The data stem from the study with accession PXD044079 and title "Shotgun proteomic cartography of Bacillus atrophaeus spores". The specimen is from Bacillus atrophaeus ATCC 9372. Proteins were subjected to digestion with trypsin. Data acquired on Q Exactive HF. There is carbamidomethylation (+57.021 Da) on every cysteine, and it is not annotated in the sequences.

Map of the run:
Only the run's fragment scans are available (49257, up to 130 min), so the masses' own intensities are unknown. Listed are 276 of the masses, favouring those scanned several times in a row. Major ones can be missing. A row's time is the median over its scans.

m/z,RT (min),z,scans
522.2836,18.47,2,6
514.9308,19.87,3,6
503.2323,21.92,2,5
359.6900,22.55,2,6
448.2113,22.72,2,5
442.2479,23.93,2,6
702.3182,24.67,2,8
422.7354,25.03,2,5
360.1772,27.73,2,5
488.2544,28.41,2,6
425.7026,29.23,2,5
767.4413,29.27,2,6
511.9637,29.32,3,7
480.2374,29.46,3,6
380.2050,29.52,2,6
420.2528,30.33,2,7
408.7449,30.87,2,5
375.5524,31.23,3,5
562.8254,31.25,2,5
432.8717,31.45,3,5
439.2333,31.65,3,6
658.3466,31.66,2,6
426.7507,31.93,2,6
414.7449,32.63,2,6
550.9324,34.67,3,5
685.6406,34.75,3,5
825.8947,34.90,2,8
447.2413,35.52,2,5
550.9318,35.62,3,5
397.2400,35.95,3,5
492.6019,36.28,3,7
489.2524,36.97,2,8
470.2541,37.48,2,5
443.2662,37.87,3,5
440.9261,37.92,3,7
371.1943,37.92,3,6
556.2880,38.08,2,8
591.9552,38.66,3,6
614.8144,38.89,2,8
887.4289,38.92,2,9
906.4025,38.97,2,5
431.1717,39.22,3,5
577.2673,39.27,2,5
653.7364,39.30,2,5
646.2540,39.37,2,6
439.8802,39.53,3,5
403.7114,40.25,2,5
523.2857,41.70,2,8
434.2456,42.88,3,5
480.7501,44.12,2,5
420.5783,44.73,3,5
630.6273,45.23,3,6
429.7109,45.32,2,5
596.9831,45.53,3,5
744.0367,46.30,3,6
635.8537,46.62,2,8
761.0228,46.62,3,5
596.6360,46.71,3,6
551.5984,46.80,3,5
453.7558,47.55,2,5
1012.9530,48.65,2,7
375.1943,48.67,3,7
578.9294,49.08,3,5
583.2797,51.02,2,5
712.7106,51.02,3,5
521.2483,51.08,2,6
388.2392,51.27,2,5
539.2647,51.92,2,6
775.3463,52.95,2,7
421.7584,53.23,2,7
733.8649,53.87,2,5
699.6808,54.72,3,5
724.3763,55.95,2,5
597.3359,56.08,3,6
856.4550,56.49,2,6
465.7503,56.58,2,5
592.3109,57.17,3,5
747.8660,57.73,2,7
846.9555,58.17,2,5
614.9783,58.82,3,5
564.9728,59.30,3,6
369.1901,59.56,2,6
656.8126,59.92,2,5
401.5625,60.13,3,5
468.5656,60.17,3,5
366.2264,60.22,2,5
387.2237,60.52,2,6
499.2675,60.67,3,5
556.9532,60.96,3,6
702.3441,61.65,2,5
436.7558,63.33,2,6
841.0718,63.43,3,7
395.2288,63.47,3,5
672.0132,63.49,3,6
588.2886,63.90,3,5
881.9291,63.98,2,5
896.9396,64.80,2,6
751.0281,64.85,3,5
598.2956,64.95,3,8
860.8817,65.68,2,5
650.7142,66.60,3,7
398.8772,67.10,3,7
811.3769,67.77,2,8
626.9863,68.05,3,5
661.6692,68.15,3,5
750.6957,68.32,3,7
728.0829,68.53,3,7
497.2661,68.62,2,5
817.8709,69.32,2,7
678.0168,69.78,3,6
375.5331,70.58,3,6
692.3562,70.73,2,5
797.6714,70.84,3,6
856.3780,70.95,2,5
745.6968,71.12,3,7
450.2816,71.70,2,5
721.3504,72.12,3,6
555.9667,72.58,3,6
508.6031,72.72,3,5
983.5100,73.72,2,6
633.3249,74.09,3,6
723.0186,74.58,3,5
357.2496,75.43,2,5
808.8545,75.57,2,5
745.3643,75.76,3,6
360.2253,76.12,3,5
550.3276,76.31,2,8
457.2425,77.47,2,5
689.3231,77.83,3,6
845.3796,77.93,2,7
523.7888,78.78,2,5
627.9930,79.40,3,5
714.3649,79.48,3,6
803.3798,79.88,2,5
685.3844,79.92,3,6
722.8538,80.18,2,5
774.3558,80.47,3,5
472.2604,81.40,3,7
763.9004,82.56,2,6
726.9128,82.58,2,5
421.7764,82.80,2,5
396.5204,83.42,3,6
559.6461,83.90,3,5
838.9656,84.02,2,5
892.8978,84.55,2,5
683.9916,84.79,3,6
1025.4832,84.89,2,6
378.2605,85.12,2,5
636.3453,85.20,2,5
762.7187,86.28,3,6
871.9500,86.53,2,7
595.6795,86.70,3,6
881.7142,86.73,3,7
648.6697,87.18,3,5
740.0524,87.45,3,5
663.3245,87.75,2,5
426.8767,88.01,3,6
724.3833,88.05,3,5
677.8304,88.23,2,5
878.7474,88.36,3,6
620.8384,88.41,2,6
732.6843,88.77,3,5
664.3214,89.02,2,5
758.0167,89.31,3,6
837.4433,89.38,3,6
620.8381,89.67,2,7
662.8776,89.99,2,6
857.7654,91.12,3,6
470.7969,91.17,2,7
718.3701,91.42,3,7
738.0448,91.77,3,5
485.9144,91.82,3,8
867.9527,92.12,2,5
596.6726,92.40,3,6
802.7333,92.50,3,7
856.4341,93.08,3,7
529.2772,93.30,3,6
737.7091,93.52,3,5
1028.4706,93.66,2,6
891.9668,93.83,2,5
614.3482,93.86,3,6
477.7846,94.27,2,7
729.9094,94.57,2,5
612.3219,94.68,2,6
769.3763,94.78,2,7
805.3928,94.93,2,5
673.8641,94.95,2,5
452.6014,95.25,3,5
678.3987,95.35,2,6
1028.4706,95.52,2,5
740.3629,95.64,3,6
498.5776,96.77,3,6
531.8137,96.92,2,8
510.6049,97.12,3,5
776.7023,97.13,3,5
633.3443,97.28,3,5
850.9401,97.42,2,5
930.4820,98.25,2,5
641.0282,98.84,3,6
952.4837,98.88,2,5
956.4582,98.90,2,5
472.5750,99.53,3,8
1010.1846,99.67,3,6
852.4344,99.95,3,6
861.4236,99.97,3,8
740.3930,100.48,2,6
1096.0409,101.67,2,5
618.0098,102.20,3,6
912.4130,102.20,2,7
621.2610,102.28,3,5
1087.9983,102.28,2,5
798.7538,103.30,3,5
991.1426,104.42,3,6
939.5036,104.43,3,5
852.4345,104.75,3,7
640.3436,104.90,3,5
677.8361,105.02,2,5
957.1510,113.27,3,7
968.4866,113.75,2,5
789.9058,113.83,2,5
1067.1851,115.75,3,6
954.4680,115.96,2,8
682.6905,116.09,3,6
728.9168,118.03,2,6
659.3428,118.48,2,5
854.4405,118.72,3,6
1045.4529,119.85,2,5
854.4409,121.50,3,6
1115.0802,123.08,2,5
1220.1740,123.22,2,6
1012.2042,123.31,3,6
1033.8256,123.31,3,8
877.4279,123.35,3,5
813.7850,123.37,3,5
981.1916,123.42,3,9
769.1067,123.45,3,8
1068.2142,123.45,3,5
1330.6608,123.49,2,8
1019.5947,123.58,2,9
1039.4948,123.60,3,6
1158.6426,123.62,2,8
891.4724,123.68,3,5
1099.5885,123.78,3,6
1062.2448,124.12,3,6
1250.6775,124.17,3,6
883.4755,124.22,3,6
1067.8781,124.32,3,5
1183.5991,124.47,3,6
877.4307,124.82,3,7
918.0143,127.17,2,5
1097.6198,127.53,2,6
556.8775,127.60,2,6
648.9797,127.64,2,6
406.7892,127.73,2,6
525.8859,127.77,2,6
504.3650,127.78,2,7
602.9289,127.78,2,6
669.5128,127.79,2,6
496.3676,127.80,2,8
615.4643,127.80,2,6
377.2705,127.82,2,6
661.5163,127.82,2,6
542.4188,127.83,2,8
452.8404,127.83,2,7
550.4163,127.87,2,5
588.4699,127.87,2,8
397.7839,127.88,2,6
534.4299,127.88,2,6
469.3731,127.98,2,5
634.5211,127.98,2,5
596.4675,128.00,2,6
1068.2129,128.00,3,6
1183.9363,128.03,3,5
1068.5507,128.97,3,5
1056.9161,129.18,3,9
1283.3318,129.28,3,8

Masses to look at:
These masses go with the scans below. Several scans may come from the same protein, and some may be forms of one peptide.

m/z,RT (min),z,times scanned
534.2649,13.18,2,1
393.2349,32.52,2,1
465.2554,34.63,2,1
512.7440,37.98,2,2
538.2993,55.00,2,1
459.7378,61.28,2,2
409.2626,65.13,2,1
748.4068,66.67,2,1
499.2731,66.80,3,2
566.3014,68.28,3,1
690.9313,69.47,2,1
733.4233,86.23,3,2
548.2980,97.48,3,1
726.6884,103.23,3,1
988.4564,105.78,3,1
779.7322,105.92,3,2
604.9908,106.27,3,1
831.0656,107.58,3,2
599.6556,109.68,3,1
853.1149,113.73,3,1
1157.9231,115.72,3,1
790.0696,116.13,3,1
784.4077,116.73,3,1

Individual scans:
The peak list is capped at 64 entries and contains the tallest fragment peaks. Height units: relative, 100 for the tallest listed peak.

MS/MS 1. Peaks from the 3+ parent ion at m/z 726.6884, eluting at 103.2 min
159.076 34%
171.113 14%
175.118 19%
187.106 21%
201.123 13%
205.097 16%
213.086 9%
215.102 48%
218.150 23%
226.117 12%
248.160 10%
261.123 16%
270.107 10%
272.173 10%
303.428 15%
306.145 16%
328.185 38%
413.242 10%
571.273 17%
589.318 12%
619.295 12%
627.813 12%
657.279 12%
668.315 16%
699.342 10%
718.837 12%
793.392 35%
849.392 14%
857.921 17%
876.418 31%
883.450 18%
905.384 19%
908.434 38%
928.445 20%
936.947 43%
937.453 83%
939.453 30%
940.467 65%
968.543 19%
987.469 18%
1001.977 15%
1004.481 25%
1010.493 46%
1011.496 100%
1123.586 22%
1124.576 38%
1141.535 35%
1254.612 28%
Fragment matches:
- y2 +AK, 218.150
- y5 +EEL, 589.318
- y8 +ASE, 876.418
- y9 +Q, 1004.481
- y10 +H, 1141.535
- y10++, 571.273
- y11 +L, 1254.612
- y11++, 627.813
- y14++ +MSI, 793.392
- y15++ +E, 857.921
- y16++ +T, 908.434
- y17++ +G, 936.947
- y18++ +F, 1010.493
- b2 +SA, 159.076
- b3 +F, 306.145
- y2-NH3, 201.123
- y9-NH3, 987.469
- y11-NH3++, 619.295
- y15-NH3++, 849.392
- y17-NH3++, 928.445
- y18-NH3++, 1001.977
- internal-FG, 205.097
- y17++ M+1, 937.453
Ranked matches: {"SAFGTEMSILHQASEEELAK": "90%"}

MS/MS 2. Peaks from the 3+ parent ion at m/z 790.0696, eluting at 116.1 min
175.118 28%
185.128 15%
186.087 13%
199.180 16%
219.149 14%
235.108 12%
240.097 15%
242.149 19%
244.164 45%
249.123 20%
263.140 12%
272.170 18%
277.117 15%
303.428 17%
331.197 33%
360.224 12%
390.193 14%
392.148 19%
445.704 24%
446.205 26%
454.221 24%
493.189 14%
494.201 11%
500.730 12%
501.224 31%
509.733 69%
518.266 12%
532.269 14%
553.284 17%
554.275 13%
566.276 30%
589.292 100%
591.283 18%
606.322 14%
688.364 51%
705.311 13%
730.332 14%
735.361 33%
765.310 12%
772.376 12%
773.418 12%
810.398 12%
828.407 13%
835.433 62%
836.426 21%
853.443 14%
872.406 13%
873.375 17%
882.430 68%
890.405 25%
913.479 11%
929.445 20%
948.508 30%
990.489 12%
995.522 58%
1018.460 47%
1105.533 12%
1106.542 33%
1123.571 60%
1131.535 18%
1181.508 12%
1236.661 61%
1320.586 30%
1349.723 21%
Fragment matches:
- y2 +PK, 244.164
- y3 +S, 331.197
- y5 +QF, 606.322
- y6 +E, 735.361
- y7 +F, 882.430
- y8 +L, 995.522
- y9 +Q, 1123.571
- y10 +I, 1236.661
- y11 +I, 1349.723
- b5, 591.283
- b6 +N, 705.311
- b8 +GQ, 890.405
- b8++, 445.704
- b9 +Q, 1018.460
- b9++, 509.733
- b10 +I, 1131.535
- b10++, 566.276
- y5-NH3, 589.292
- y9-NH3, 1106.542
- y9-H2O++, 553.284
- b8-NH3, 873.375
- b9-H2O++, 500.730
- b9-NH3++, 501.224
- internal-GQ, 186.087
- internal-FS, 235.108
- internal-QI, 242.149
- internal-FE-CO, 249.123
- internal-FE, 277.117
- b8++ M+1, 446.205
Ranked matches: {"M[+15.9949]DKTVNGQQIIQLFEQFSPK as its M+1 isotope": "99%"}

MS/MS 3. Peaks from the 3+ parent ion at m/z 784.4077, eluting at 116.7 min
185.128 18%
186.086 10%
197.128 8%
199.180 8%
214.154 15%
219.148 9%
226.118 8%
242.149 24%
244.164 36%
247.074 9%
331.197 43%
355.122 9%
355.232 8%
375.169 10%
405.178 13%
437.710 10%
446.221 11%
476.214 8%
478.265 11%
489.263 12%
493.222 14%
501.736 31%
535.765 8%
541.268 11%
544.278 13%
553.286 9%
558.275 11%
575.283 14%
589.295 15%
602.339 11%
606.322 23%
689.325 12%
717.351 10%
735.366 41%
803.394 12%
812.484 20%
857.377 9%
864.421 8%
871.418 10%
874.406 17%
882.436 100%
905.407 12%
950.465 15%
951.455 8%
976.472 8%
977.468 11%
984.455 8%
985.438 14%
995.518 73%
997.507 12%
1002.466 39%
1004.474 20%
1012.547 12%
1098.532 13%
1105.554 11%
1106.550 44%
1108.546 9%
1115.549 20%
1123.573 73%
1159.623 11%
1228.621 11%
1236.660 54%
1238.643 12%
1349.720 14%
Fragment matches:
- y2 +PK, 244.164
- y3 +S, 331.197
- y4 +F, 478.265
- y5 +Q, 606.322
- y6 +E, 735.366
- y7 +F, 882.436
- y8 +L, 995.518
- y9 +Q, 1123.573
- y10 +I, 1236.660
- b2 +MD, 247.074
- b3 +K, 375.169
- b4 +T, 476.214
- b5 +V, 575.283
- b6 +N, 689.325
- b8 +GQ, 874.406
- b8++, 437.710
- b9 +Q, 1002.466
- b9++, 501.736
- b10 +I, 1115.549
- b10++, 558.275
- b11 +I, 1228.621
- y5-NH3, 589.295
- y6-H2O, 717.351
- y7-H2O, 864.421
- y8-H2O++, 489.263
- y9-H2O, 1105.554
- y9-NH3, 1106.550
- y9-H2O++, 553.286
- b8-NH3, 857.377
- b9-H2O, 984.455
- b9-NH3, 985.438
- b9-NH3++, 493.222
- b10-NH3, 1098.532
- internal-GQ, 186.086
- internal-QI-CO, 214.154
- internal-QI, 242.149
- internal-QII, 355.232
- internal-FEQ, 405.178
Ranked matches: {"MDKTVNGQQIIQLFEQFSPK": "99%"}

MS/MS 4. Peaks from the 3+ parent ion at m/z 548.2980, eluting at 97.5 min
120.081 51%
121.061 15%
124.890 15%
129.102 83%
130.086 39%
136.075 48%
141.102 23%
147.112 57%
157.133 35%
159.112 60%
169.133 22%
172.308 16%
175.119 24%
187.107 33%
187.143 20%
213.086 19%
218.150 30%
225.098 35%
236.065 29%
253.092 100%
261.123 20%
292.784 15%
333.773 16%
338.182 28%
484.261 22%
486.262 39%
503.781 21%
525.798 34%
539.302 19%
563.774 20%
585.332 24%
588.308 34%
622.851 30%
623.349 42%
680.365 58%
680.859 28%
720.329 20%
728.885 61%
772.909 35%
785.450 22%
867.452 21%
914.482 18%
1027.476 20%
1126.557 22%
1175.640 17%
Fragment matches:
- y1 +K, 147.112
- y2 +A, 218.150
- y11++, 622.851
- y12++ +D, 680.365
- y13++ +P, 728.885
- y13+++, 486.262
- b2 +VS, 187.107
- y1-H2O, 129.102
- y1-NH3, 130.086
- a2, 159.112
- imm. F, 120.081
- y11++ M+1, 623.349
Ranked matches: {"VSPDFPRDVAEVIAK": "90%"}

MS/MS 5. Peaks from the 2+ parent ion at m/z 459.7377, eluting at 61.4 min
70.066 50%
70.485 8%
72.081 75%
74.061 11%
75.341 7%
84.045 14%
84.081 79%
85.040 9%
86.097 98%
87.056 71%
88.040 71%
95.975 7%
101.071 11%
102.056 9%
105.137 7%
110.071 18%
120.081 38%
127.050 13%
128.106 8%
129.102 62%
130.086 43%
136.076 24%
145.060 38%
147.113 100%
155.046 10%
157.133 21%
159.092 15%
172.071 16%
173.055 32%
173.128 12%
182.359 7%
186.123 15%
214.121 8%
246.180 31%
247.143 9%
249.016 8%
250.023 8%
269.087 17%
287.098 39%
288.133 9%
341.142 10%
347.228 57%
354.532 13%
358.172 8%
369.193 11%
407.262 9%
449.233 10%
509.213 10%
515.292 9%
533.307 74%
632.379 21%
Fragment matches:
- y1 +K, 147.113
- y2 +V, 246.180
- y3 +T, 347.228
- y4 +W, 533.307
- y5 +V, 632.379
- b2 +DG, 173.055
- b3 +N, 287.098
- y1-H2O, 129.102
- y1-NH3, 130.086
- y4-H2O, 515.292
- b2-H2O, 155.046
- b3-H2O, 269.087
- a1, 88.040
- a2, 145.060
- internal-GN, 172.071
- internal-WT, 288.133
- imm. V, 72.081
- imm. T, 74.061
- imm. K-NH3, 84.081
- imm. N, 87.056
- imm. W, 159.092
Ranked matches: {"DGNVWTVK": "99%"}

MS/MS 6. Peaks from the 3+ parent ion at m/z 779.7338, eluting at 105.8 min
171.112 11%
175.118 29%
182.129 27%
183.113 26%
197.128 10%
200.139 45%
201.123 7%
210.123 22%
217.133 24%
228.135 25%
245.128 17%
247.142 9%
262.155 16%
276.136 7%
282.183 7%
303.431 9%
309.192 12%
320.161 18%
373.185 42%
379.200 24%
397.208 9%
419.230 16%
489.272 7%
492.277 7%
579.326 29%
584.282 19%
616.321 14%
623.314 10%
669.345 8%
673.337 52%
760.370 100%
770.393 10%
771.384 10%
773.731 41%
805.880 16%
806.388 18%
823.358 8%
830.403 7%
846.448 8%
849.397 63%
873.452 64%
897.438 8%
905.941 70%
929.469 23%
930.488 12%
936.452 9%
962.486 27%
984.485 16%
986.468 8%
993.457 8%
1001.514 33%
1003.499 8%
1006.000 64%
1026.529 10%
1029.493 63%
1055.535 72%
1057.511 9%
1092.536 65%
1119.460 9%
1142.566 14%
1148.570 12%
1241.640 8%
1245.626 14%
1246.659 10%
Fragment matches:
- y1 +R, 175.118
- y4 +YLQ, 579.326
- y9++, 584.282
- y13++, 805.880
- y14++ +S, 849.397
- y15++ +I, 905.941
- y16++ +L, 962.486
- y17++ +S, 1006.000
- y18++ +V, 1055.535
- b2 +QV, 228.135
- b2-H2O, 210.123
- b3-H2O, 309.192
- b4-NH3, 397.208
- a2, 200.139
- p-H2O+++, 773.731
- y13++ M+1, 806.388
Ranked matches: {"QVVSLISSQIDADRMDYLQR": "90%"}

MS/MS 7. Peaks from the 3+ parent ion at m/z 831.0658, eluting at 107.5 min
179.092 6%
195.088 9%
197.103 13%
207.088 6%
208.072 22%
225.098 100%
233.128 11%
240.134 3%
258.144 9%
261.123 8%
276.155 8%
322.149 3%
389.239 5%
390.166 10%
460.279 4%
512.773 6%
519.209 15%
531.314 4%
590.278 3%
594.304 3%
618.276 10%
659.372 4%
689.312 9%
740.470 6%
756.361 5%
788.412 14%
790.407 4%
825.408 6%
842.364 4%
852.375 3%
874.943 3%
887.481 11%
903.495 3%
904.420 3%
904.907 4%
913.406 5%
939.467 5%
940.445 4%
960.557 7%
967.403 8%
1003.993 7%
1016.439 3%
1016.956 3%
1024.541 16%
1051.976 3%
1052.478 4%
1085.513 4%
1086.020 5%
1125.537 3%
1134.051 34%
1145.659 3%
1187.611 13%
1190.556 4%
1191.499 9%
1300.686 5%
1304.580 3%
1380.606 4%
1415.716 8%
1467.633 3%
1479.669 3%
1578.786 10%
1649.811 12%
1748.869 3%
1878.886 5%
Fragment matches:
- y2 +EK, 276.155
- y3 +I, 389.239
- y4 +A, 460.279
- y5 +A, 531.314
- y6 +Q, 659.372
- y7 +E, 788.412
- y8 +V, 887.481
- y9 +H, 1024.541
- y9++, 512.773
- y10 +Y, 1187.611
- y10++, 594.304
- y11 +I, 1300.686
- y12 +D, 1415.716
- y13 +Y, 1578.786
- y14 +A, 1649.811
- y14++, 825.408
- y15 +V, 1748.869
- y15++, 874.943
- y16++ +E, 939.467
- y17++ +E, 1003.993
- y18++ +Y, 1085.513
- y19++ +P, 1134.051
- y19+++, 756.361
- b2 +SH, 225.098
- b3 +P, 322.149
- b7, 842.364
- b8 +A, 913.406
- b10 +YD, 1191.499
- b11 +I, 1304.580
- b12 +Y, 1467.633
- b14++ +HV, 852.375
- b18++, 1051.976
- y2-H2O, 258.144
- y19-NH3++, 1125.537
- b2-H2O, 207.088
- a2, 197.103
- internal-PY-CO, 233.128
- internal-PY, 261.123
- internal-PYE, 390.166
- internal-PYEE, 519.209
- internal-PYEEV, 618.276
- internal-PYEEVA, 689.312
- b18++ M+1, 1052.478
- y18++ M+1, 1086.020
Ranked matches: {"SHPYEEVAYDIYHVEQAAIEK": "99%"}

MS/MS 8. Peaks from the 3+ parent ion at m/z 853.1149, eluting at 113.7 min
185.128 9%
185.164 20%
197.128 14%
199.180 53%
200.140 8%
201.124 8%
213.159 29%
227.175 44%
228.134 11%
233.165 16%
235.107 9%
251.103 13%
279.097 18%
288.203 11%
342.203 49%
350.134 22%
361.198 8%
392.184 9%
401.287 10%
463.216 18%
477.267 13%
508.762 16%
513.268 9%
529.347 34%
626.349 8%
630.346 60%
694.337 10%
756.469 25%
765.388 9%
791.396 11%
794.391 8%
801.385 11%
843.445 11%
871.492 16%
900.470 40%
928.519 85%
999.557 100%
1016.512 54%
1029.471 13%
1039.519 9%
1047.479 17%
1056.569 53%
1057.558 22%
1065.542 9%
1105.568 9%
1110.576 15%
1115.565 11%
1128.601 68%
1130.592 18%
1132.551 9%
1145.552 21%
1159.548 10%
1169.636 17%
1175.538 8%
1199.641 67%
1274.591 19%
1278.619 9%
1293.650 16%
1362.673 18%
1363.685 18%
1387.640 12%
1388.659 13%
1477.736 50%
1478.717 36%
Fragment matches:
- y6, 630.346
- y8 +NV, 843.445
- y9 +G, 900.470
- y10 +V, 999.557
- y11 +G, 1056.569
- y12 +I, 1169.636
- b2 +VI, 213.159
- b10, 1047.479
- b12 +LN, 1274.591
- b10-H2O, 1029.471
- a2, 185.164
Ranked matches: {"VIVGEMTDDSLNIIGVGNVPSEGIK as its M+1 isotope": "90%"}

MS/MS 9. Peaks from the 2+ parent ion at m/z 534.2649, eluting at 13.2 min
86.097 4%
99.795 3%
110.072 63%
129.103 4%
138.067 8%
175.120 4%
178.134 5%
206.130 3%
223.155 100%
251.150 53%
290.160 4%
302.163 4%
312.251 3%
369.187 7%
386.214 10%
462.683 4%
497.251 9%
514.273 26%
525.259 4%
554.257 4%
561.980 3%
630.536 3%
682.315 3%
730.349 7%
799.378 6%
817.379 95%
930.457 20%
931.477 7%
Fragment matches:
- y1 +R, 175.120
- y4 +PGG, 386.214
- y5 +Q, 514.273
- y7 +TD, 730.349
- y8 +S, 817.379
- y9 +I, 930.457
- b2 +HI, 251.150
- b5 +STD, 554.257
- b6 +Q, 682.315
- y4-NH3, 369.187
- y5-NH3, 497.251
- a2, 223.155
- p-H2O++, 525.259
- imm. L/I, 86.097
- imm. H, 110.072
Ranked matches: {"HISTDQPGGR": "99%"}

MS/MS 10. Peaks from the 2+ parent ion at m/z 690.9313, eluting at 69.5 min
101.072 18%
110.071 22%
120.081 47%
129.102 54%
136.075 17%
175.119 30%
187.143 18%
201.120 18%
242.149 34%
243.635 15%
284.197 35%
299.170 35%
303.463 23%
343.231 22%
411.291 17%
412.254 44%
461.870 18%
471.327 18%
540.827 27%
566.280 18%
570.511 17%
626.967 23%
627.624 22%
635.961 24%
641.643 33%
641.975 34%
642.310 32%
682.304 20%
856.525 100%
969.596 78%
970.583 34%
Fragment matches:
- y3 +PVK, 343.231
- y4 +K, 471.327
- y8, 856.525
- y9 +I, 969.596
- b3 +IGL, 284.197
- b4 +Q, 412.254
- y1-H2O, 129.102
- y10-NH3++, 540.827
- internal-GLQ, 299.170
- imm. Q, 101.072
Ranked matches: {"IGLQIGTLNKPVK": "90%"}

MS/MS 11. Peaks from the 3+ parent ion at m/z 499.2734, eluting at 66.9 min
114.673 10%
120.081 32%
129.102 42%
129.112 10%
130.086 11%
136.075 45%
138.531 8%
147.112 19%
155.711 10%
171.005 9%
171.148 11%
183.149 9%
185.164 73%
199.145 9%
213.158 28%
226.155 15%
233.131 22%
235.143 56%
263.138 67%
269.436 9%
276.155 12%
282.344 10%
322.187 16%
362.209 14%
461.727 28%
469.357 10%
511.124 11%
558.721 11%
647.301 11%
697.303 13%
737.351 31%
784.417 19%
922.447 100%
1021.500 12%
Fragment matches:
- y1 +K, 147.112
- y2 +E, 276.155
- y5 +EYE, 697.303
- y7 +PK, 922.447
- y7++, 461.727
- y8 +V, 1021.500
- b2 +LV, 213.158
- y1-H2O, 129.102
- y1-NH3, 130.086
- a2, 185.164
- internal-VV-CO, 171.148
- internal-VV, 199.145
- internal-PK, 226.155
- internal-VY-CO, 235.143
- internal-VY, 263.138
- internal-PKEYE, 647.301
- imm. Y, 136.075
Ranked matches: {"LVVYVPKEYEEK": "99%"}

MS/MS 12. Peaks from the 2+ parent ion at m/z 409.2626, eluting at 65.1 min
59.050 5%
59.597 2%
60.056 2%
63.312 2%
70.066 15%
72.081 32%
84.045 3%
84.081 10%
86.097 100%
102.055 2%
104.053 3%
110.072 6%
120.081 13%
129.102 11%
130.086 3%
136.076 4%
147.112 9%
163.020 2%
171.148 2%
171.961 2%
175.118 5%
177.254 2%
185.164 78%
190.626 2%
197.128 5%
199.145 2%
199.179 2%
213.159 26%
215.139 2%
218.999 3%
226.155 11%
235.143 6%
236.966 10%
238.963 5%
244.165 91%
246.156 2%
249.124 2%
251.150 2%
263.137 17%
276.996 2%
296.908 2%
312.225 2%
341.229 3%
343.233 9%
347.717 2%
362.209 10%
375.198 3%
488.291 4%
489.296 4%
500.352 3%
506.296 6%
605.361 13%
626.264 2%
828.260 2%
Relative to scan 11, this peptide measures about 678.29 Da lighter. Shared peaks include scan 11's b2 and y1. Moved by the same mass: scan 11's y7 to 244.165 (y2 here).
Fragment matches:
- y1 +K, 147.112
- y2 +P, 244.165
- y3 +V, 343.233
- y4 +Y, 506.296
- y5 +V, 605.361
- b2 +LV, 213.159
- b3 +V, 312.225
- y1-H2O, 129.102
- y1-NH3, 130.086
- y2-H2O, 226.155
- a2, 185.164
- internal-VV-CO, 171.148
- internal-VP, 197.128
- internal-VV, 199.145
- internal-VY-CO, 235.143
- internal-VY, 263.137
- internal-VVY, 362.209
- imm. P, 70.066
- imm. V, 72.081
- imm. K-NH3, 84.081
- imm. L/I, 86.097
- imm. Y, 136.076
Ranked matches: {"LVVYVPK": "99%"}

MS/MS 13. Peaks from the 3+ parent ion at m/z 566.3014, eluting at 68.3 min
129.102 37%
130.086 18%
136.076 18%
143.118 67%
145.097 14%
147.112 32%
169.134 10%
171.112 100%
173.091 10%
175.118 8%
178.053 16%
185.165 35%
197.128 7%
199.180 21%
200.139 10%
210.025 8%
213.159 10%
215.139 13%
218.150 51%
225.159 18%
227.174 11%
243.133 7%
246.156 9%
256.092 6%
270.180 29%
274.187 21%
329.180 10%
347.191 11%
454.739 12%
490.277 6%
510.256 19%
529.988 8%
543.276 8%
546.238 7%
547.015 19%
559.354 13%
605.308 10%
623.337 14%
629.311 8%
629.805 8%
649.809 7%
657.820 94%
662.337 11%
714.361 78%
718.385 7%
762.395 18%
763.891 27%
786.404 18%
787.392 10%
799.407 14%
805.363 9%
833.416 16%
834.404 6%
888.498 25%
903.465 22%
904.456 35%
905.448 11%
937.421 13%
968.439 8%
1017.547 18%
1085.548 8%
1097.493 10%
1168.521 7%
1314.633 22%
Fragment matches:
- y1 +K, 147.112
- y2 +A, 218.150
- y3 +E, 347.191
- y4 +Y, 510.256
- y5 +I, 623.337
- y6 +Y, 786.404
- y9 +GNK, 1085.548
- y9++, 543.276
- y11++ +GD, 629.311
- y12 +G, 1314.633
- y12++, 657.820
- y13++ +L, 714.361
- y14++ +V, 763.891
- y15++ +A, 799.407
- b2 +VA, 171.112
- b3 +V, 270.180
- y1-H2O, 129.102
- y1-NH3, 130.086
- y2-H2O, 200.139
- y3-H2O, 329.180
- a2, 143.118
- internal-VL-CO, 185.165
- internal-VL, 213.159
- imm. Y, 136.076
Ranked matches: {"VAVLGGDGNKYIYEAK": "99%"}

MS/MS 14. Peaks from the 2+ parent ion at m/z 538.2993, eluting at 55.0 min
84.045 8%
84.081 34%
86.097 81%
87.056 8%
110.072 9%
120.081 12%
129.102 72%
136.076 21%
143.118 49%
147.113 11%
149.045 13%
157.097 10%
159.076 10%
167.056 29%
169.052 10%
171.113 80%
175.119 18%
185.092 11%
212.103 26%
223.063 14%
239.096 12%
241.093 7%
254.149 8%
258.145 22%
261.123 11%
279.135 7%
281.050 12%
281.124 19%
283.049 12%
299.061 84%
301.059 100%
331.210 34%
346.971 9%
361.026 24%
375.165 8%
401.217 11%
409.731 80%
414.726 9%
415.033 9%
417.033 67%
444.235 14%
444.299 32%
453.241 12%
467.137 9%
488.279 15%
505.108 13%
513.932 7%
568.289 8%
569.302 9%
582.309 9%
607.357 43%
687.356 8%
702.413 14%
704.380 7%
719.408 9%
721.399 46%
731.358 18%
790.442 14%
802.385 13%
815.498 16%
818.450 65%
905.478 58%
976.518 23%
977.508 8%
Fragment matches:
- y1 +R, 175.119
- y3 +GV, 331.210
- y4 +I, 444.299
- y5 +Y, 607.357
- y6 +N, 721.399
- y7 +P, 818.450
- y7++, 409.731
- y8 +S, 905.478
- y8++, 453.241
- y9 +A, 976.518
- b2 +VA, 171.113
- b3 +S, 258.145
- y6-NH3, 704.380
- y7-NH3++, 401.217
- y8-H2O++, 444.235
- a2, 143.118
- internal-GV-CO, 129.102
- internal-GV, 157.097
- internal-AS, 159.076
- internal-SP, 185.092
- internal-PN, 212.103
- internal-PNY, 375.165
- imm. L/I, 86.097
- imm. N, 87.056
- imm. Y, 136.076
Ranked matches: {"VASPNYIGVR": "99%"}

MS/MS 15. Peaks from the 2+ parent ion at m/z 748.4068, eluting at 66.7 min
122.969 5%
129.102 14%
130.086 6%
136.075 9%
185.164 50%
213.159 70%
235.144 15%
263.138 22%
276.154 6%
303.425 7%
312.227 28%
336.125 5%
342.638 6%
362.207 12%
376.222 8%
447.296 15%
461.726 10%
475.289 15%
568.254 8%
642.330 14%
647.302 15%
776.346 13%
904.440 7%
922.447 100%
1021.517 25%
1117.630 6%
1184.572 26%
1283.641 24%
The same neutral mass as scan 11, at another charge and at about the same time. Shared peaks include scan 11's b2, y2, y7, y7++ and y8.
Fragment matches:
- y2 +EK, 276.154
- y4 +YE, 568.254
- y7 +PKE, 922.447
- y7++, 461.726
- y8 +V, 1021.517
- y9 +Y, 1184.572
- y10 +V, 1283.641
- y10++, 642.330
- b2 +LV, 213.159
- b3 +V, 312.227
- b4 +Y, 475.289
- y1-H2O, 129.102
- y1-NH3, 130.086
- y7-H2O, 904.440
- a2, 185.164
- a4, 447.296
- internal-VY-CO, 235.144
- internal-VY, 263.138
- internal-VVY, 362.207
- internal-PKEYE, 647.302
- internal-PKEYEE, 776.346
- imm. Y, 136.075
Ranked matches: {"LVVYVPKEYEEK": "99%"}

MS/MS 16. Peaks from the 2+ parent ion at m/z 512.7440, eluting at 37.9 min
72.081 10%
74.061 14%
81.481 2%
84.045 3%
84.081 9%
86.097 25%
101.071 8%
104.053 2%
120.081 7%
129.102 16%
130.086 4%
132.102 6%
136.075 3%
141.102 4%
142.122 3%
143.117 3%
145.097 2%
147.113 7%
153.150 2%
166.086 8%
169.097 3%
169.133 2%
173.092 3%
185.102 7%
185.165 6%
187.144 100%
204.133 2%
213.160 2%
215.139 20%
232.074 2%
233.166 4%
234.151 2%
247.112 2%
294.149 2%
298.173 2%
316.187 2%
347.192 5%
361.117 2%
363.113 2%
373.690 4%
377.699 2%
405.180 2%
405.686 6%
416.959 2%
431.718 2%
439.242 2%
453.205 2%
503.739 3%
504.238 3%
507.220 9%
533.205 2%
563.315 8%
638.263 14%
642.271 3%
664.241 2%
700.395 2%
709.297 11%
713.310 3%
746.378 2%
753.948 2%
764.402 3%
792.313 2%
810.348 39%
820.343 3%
Fragment matches:
- y1 +K, 147.113
- y3 +AE, 347.192
- y4 +C, 507.220
- y5 +M, 638.263
- y6 +A, 709.297
- y7 +T, 810.348
- b2 +TL, 215.139
- b3 +T, 316.187
- y1-H2O, 129.102
- y1-NH3, 130.086
- b3-H2O, 298.173
- a1, 74.061
- a2, 187.144
- p-H2O++, 503.739
- internal-TA-CO, 145.097
- internal-TA, 173.092
- internal-CA, 232.074
- internal-CAE, 361.117
- internal-AMC, 363.113
- imm. E-H2O, 84.045
- imm. K-NH3, 84.081
- imm. L/I, 86.097
- imm. M, 104.053
- p-H2O++ M+1, 504.238
Ranked matches: {"TLTAMCAEK": "99%"}

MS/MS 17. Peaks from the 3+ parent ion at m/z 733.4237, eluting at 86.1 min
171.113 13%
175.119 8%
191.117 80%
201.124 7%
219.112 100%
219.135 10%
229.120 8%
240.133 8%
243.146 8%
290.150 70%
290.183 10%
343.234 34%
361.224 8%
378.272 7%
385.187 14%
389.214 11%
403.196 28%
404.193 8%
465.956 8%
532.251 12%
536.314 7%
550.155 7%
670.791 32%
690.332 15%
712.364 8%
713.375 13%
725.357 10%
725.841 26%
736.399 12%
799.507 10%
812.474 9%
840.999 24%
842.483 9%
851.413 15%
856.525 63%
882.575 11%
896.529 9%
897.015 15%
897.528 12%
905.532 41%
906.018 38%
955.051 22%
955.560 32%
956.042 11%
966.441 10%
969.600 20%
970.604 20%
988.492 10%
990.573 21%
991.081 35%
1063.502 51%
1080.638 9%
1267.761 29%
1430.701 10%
Compared with scan 10, the neutral mass is about 817.40 Da heavier. Recurring here: that scan's y3, y8 and y9.
Fragment matches:
- y3 +PVK, 343.234
- y7, 799.507
- y8 +G, 856.525
- y9 +I, 969.600
- y12 +GLQ, 1267.761
- y15++ +DKI, 812.474
- y16++ +G, 840.999
- y17++ +E, 905.532
- y18++ +V, 955.051
- y19++ +A, 990.573
- b2 +AF, 219.112
- b3 +A, 290.150
- b4 +V, 389.214
- b10, 988.492
- y10-NH3, 1080.638
- y17-H2O++, 896.529
- y17-NH3++, 897.015
- a2, 191.117
- a4, 361.224
- internal-AV, 171.113
- internal-NK, 243.146
- y18++ M+1, 955.560
- y9 M+1, 970.604
- y19++ M+1, 991.081
Ranked matches: {"AFAVEGDKIGLQIGTLNKPVK": "99%"}

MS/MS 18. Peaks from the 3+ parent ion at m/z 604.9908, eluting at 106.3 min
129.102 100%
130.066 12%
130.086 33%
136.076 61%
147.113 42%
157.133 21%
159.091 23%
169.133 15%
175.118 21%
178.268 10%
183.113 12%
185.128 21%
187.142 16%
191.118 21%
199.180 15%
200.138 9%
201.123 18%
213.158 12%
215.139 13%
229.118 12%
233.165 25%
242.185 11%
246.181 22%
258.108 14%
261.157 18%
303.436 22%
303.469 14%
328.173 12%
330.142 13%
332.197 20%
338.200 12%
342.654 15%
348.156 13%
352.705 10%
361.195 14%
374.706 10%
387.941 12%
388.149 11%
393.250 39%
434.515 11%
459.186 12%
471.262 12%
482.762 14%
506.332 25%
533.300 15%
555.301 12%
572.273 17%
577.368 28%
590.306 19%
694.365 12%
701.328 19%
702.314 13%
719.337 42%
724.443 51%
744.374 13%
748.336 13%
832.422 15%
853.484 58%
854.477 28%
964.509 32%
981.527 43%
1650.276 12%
Fragment matches:
- y1 +K, 147.113
- y2 +V, 246.181
- y3 +F, 393.250
- y4 +L, 506.332
- y5 +A, 577.368
- y6 +F, 724.443
- y7 +E, 853.484
- y8 +Q, 981.527
- b2 +LK, 242.185
- b4 +DN, 471.262
- b6 +M[+15.9949]T, 719.337
- b7 +L, 832.422
- y1-H2O, 129.102
- y1-NH3, 130.086
- y8-NH3, 964.509
- y8-NH3++, 482.762
- b6-H2O, 701.328
- b6-NH3, 702.314
- internal-EFA-H2O, 330.142
- internal-FAL, 332.197
- internal-EFA, 348.156
Ranked matches: {"LKDNM[+15.9949]TLQEFALFVK": "99%"}

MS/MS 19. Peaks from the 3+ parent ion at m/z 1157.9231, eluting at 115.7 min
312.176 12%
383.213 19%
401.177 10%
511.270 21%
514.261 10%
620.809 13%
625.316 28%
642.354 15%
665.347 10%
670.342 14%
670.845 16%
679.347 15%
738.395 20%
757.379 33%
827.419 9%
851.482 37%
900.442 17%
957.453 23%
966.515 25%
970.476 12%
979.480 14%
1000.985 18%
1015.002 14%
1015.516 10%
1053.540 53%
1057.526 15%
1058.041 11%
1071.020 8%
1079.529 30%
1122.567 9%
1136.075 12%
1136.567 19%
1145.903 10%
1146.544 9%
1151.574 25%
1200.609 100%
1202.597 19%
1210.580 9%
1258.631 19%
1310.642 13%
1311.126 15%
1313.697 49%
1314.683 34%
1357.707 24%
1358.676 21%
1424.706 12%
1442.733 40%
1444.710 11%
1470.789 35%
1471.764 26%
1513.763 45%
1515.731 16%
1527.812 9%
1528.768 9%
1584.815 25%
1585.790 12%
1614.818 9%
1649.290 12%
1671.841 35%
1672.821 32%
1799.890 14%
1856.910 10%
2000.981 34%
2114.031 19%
Fragment matches: -
Ranked matches: no confident match

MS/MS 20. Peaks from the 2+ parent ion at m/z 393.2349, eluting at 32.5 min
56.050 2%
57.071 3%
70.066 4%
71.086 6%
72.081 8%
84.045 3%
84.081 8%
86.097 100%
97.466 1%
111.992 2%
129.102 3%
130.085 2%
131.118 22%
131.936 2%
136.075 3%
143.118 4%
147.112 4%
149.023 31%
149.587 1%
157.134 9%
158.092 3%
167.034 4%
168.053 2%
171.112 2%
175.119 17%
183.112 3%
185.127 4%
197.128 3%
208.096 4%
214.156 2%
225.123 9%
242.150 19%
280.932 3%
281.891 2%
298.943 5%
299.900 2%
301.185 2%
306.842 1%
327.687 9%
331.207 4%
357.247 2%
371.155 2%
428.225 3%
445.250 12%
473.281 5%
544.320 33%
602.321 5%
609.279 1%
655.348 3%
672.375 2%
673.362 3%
Fragment matches:
- y1 +R, 175.119
- y3 +GV, 331.207
- y4 +N, 445.250
- y5 +V, 544.320
- y6 +Q, 672.375
- b2 +LQ, 242.150
- y1-NH3, 158.092
- y4-NH3, 428.225
- y6-NH3, 655.348
- b2-NH3, 225.123
- a2, 214.156
- imm. V, 72.081
- imm. Q-NH3, 84.045
- imm. L/I, 86.097
Ranked matches: {"LQVNGVR": "99%"}

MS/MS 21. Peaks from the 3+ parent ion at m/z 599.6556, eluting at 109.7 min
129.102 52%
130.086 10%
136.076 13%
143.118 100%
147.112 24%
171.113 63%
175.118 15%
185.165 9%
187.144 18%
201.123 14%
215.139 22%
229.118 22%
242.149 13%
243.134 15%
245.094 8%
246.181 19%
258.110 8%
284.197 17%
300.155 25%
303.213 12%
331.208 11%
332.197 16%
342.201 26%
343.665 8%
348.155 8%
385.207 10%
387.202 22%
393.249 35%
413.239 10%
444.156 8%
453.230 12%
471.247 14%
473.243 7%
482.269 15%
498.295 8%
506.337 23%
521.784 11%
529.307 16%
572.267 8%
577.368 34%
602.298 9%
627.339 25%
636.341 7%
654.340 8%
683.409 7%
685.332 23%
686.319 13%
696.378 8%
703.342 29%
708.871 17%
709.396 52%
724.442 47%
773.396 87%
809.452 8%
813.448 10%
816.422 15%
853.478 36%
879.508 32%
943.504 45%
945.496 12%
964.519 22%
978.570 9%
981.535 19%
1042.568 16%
Against scan 18, this peptide measures about 16.01 Da lighter. Shared peaks include that scan's y1, y2, y3, y4, y5, y6, y7 and y8. Moved by the same mass: that scan's b6 to 703.342, b7 to 816.422.
Fragment matches:
- y1 +K, 147.112
- y2 +V, 246.181
- y3 +F, 393.249
- y4 +L, 506.337
- y5 +A, 577.368
- y6 +F, 724.442
- y7 +E, 853.478
- y8 +Q, 981.535
- b5, 602.298
- b6 +T, 703.342
- b7 +L, 816.422
- y1-H2O, 129.102
- y1-NH3, 130.086
- y8-NH3, 964.519
- y8-H2O++, 482.269
- b6-H2O, 685.332
- b6-NH3, 686.319
- b6-NH3++, 343.665
- internal-FAL, 332.197
- internal-EFA, 348.155
Ranked matches: {"LKDNMTLQEFALFVK": "90%"}
Further peaks fit a co-eluting peptide: AVELLDLVGIPM[+15.9949]PEKR [z=3] - b2 171.113, y1 175.118, b3 300.155, y2 303.213, b4 413.239, y4 529.307, y6 773.396, y8 943.504, y9 1042.568

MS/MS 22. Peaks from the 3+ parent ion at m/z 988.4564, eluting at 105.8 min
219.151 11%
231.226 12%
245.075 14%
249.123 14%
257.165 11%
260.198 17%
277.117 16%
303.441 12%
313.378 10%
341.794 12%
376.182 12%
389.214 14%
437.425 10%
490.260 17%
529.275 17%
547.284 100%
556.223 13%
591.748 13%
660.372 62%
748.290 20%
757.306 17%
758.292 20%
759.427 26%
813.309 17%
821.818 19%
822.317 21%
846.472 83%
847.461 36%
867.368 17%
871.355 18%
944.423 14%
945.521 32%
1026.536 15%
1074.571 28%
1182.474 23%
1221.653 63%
Fragment matches:
- y3 +NQK, 389.214
- y4 +T, 490.260
- y5 +G, 547.284
- y6 +I, 660.372
- y7 +V, 759.427
- y8 +S, 846.472
- y9 +V, 945.521
- y10 +E, 1074.571
- y11 +F, 1221.653
- b7, 867.368
- b9++ +DE, 556.223
- b10 +A, 1182.474
- b10++, 591.748
- b13++ +SED, 757.306
- b14++ +E, 821.818
- b15++ +V, 871.355
- y5-H2O, 529.275
- b13-H2O++, 748.290
- b14-NH3++, 813.309
- internal-DE, 245.075
- internal-FE-CO, 249.123
- internal-FE, 277.117
- b14++ M+1, 822.317
Ranked matches: {"QFGHAYYDEASEDEVFEVSVIGTNQK as its M+1 isotope": "99%"}

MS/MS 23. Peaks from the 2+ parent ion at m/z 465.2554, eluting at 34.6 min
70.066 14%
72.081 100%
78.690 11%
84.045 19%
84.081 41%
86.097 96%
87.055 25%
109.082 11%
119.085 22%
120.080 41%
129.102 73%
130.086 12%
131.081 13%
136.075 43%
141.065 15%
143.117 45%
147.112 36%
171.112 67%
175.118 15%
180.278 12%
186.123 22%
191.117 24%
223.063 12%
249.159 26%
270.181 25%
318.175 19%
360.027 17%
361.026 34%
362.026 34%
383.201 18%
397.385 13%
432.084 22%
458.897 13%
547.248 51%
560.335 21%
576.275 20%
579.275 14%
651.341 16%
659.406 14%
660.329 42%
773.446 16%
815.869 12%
Relative to scan 13, the neutral mass is about 767.39 Da lighter. Shared peaks include that scan's b2, b3 and y1. Shifted by that mass: scan 13's y12 to 547.248 (y6 here).
Fragment matches:
- y1 +K, 147.112
- y3 +GN, 318.175
- y6 +GGD, 547.248
- y7 +L, 660.329
- b2 +VA, 171.112
- b3 +V, 270.181
- y1-H2O, 129.102
- y1-NH3, 130.086
- b8-H2O, 651.341
- a2, 143.117
- imm. V, 72.081
- imm. K-NH3, 84.081
- imm. L/I, 86.097
- imm. N, 87.055
Ranked matches: {"VAVLGGDGNK": "99%"}

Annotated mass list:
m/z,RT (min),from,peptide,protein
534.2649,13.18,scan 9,HISTDQPGGR,GTP cyclohydrolase 1 type 2 homolog (A0ABM5LZ70)
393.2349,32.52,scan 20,LQVNGVR,GTP cyclohydrolase 1 type 2 homolog (A0ABM5LZ70)
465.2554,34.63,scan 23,VAVLGGDGNK,GTP cyclohydrolase 1 type 2 homolog (A0ABM5LZ70)
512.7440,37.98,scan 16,TLTAMCAEK,GTP cyclohydrolase 1 type 2 homolog (A0ABM5LZ70)
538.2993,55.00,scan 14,VASPNYIGVR,ftsA
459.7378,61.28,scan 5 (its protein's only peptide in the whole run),DGNVWTVK,Spore morphogenetic protein (A0ABM5M1U5) (rests on one peptide)
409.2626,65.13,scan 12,LVVYVPK,GTP cyclohydrolase 1 type 2 homolog (A0ABM5LZ70)
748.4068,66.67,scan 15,LVVYVPKEYEEK,GTP cyclohydrolase 1 type 2 homolog (A0ABM5LZ70)
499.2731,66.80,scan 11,LVVYVPKEYEEK,GTP cyclohydrolase 1 type 2 homolog (A0ABM5LZ70)
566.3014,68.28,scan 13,VAVLGGDGNKYIYEAK,GTP cyclohydrolase 1 type 2 homolog (A0ABM5LZ70)
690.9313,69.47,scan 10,IGLQIGTLNKPVK,GTP cyclohydrolase 1 type 2 homolog (A0ABM5LZ70)
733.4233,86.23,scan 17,AFAVEGDKIGLQIGTLNKPVK,GTP cyclohydrolase 1 type 2 homolog (A0ABM5LZ70)
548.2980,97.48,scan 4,VSPDFPRDVAEVIAK,Metal-dependent phosphohydrolase (A0ABN3ZFB1)
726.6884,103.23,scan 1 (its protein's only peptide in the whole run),SAFGTEMSILHQASEEELAK,YqxK (A0ABN3ZB18) (rests on one peptide)
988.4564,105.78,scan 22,QFGHAYYDEASEDEVFEVSVIGTNQK as its M+1 isotope,ftsA
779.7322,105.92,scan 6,QVVSLISSQIDADRMDYLQR,Metal-dependent phosphohydrolase (A0ABN3ZFB1)
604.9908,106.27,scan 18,LKDNM[+15.9949]TLQEFALFVK,GTP cyclohydrolase 1 type 2 homolog (A0ABM5LZ70)
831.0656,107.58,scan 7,SHPYEEVAYDIYHVEQAAIEK,GTP cyclohydrolase 1 type 2 homolog (A0ABM5LZ70)
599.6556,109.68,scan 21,LKDNMTLQEFALFVK,GTP cyclohydrolase 1 type 2 homolog (A0ABM5LZ70)
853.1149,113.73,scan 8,VIVGEMTDDSLNIIGVGNVPSEGIK as its M+1 isotope,ftsA
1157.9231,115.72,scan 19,no label,-
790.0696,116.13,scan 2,M[+15.9949]DKTVNGQQIIQLFEQFSPK as its M+1 isotope,GTP cyclohydrolase 1 type 2 homolog (A0ABM5LZ70)
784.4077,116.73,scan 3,MDKTVNGQQIIQLFEQFSPK,GTP cyclohydrolase 1 type 2 homolog (A0ABM5LZ70)

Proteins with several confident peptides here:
- Scans 2, 3, 7, 9, 10, 11, 12, 13, 15, 16, 17, 18, 20, 21 and 23: 12 peptides of GTP cyclohydrolase 1 type 2 homolog (BATR1942_10895, A0ABM5LZ70). These scans cover residues 1-41, 78-87, 140-151, 223-243, 251-265, 268-274, 286-301 and 346-354 of its 373 residues.
- Scans 4 and 6: 2 peptides of Metal-dependent phosphohydrolase (BATR1942_16755, A0ABN3ZFB1). These scans cover residues 141-155 and 161-180 of its 433 residues.
- Scans 8, 14 and 22: 3 peptides of Cell division protein FtsA (ftsA, A0ABM5LW25). These scans cover residues 19-43, 258-283 and 348-357 of its 437 residues.